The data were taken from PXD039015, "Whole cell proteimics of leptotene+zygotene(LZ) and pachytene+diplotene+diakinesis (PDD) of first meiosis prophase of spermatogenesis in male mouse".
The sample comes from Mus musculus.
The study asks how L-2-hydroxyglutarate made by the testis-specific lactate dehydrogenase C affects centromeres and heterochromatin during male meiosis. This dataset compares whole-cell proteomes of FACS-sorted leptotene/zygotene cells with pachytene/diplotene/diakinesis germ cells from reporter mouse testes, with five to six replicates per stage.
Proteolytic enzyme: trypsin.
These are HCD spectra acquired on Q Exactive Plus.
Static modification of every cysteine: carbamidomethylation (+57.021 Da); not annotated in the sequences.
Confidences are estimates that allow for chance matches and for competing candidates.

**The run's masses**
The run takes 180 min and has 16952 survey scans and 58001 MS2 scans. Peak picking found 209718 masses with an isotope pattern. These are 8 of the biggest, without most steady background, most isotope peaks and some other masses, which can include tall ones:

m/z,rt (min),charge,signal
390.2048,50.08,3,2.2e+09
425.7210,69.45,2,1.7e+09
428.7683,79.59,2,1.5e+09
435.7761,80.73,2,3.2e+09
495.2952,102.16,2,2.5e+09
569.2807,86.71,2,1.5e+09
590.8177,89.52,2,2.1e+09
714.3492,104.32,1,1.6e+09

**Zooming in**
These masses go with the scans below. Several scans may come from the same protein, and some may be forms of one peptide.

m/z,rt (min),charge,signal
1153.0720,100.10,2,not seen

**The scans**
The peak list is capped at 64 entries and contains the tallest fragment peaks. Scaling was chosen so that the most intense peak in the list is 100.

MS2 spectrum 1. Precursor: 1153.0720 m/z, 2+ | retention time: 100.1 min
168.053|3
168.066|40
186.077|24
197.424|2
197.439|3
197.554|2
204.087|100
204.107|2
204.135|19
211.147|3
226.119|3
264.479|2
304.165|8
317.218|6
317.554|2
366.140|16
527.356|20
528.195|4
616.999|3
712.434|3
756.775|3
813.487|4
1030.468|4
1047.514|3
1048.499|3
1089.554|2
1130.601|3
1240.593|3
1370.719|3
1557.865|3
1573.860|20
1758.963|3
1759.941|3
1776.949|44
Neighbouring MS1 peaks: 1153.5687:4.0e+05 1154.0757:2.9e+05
Candidate peptides:
* GVFITN(HexNAc2Hex2)ETGQPLIGK isolated at M+1 (probable)
Protein: Lysosomal alpha-glucosidase (Gaa, P70699)
Peak assignments: HexNAc-2H2O oxonium at 168.066, HexNAc-H2O oxonium at 186.077, HexNAc oxonium at 204.087, y_2 at 204.135, int QP at 226.119, b_3 at 304.165, y_3 at 317.218, HexHexNAc oxonium at 366.140, y_5 at 527.356, Hex2HexNAc oxonium at 528.195, y_7 at 712.434, y_8 at 813.487, b_10 at 1047.514, b_13 at 1370.719, Y0 at 1573.860, Y1 at 1776.949

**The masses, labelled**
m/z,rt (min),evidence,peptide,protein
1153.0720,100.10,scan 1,GVFITN(HexNAc2Hex2)ETGQPLIGK isolated at M+1,Gaa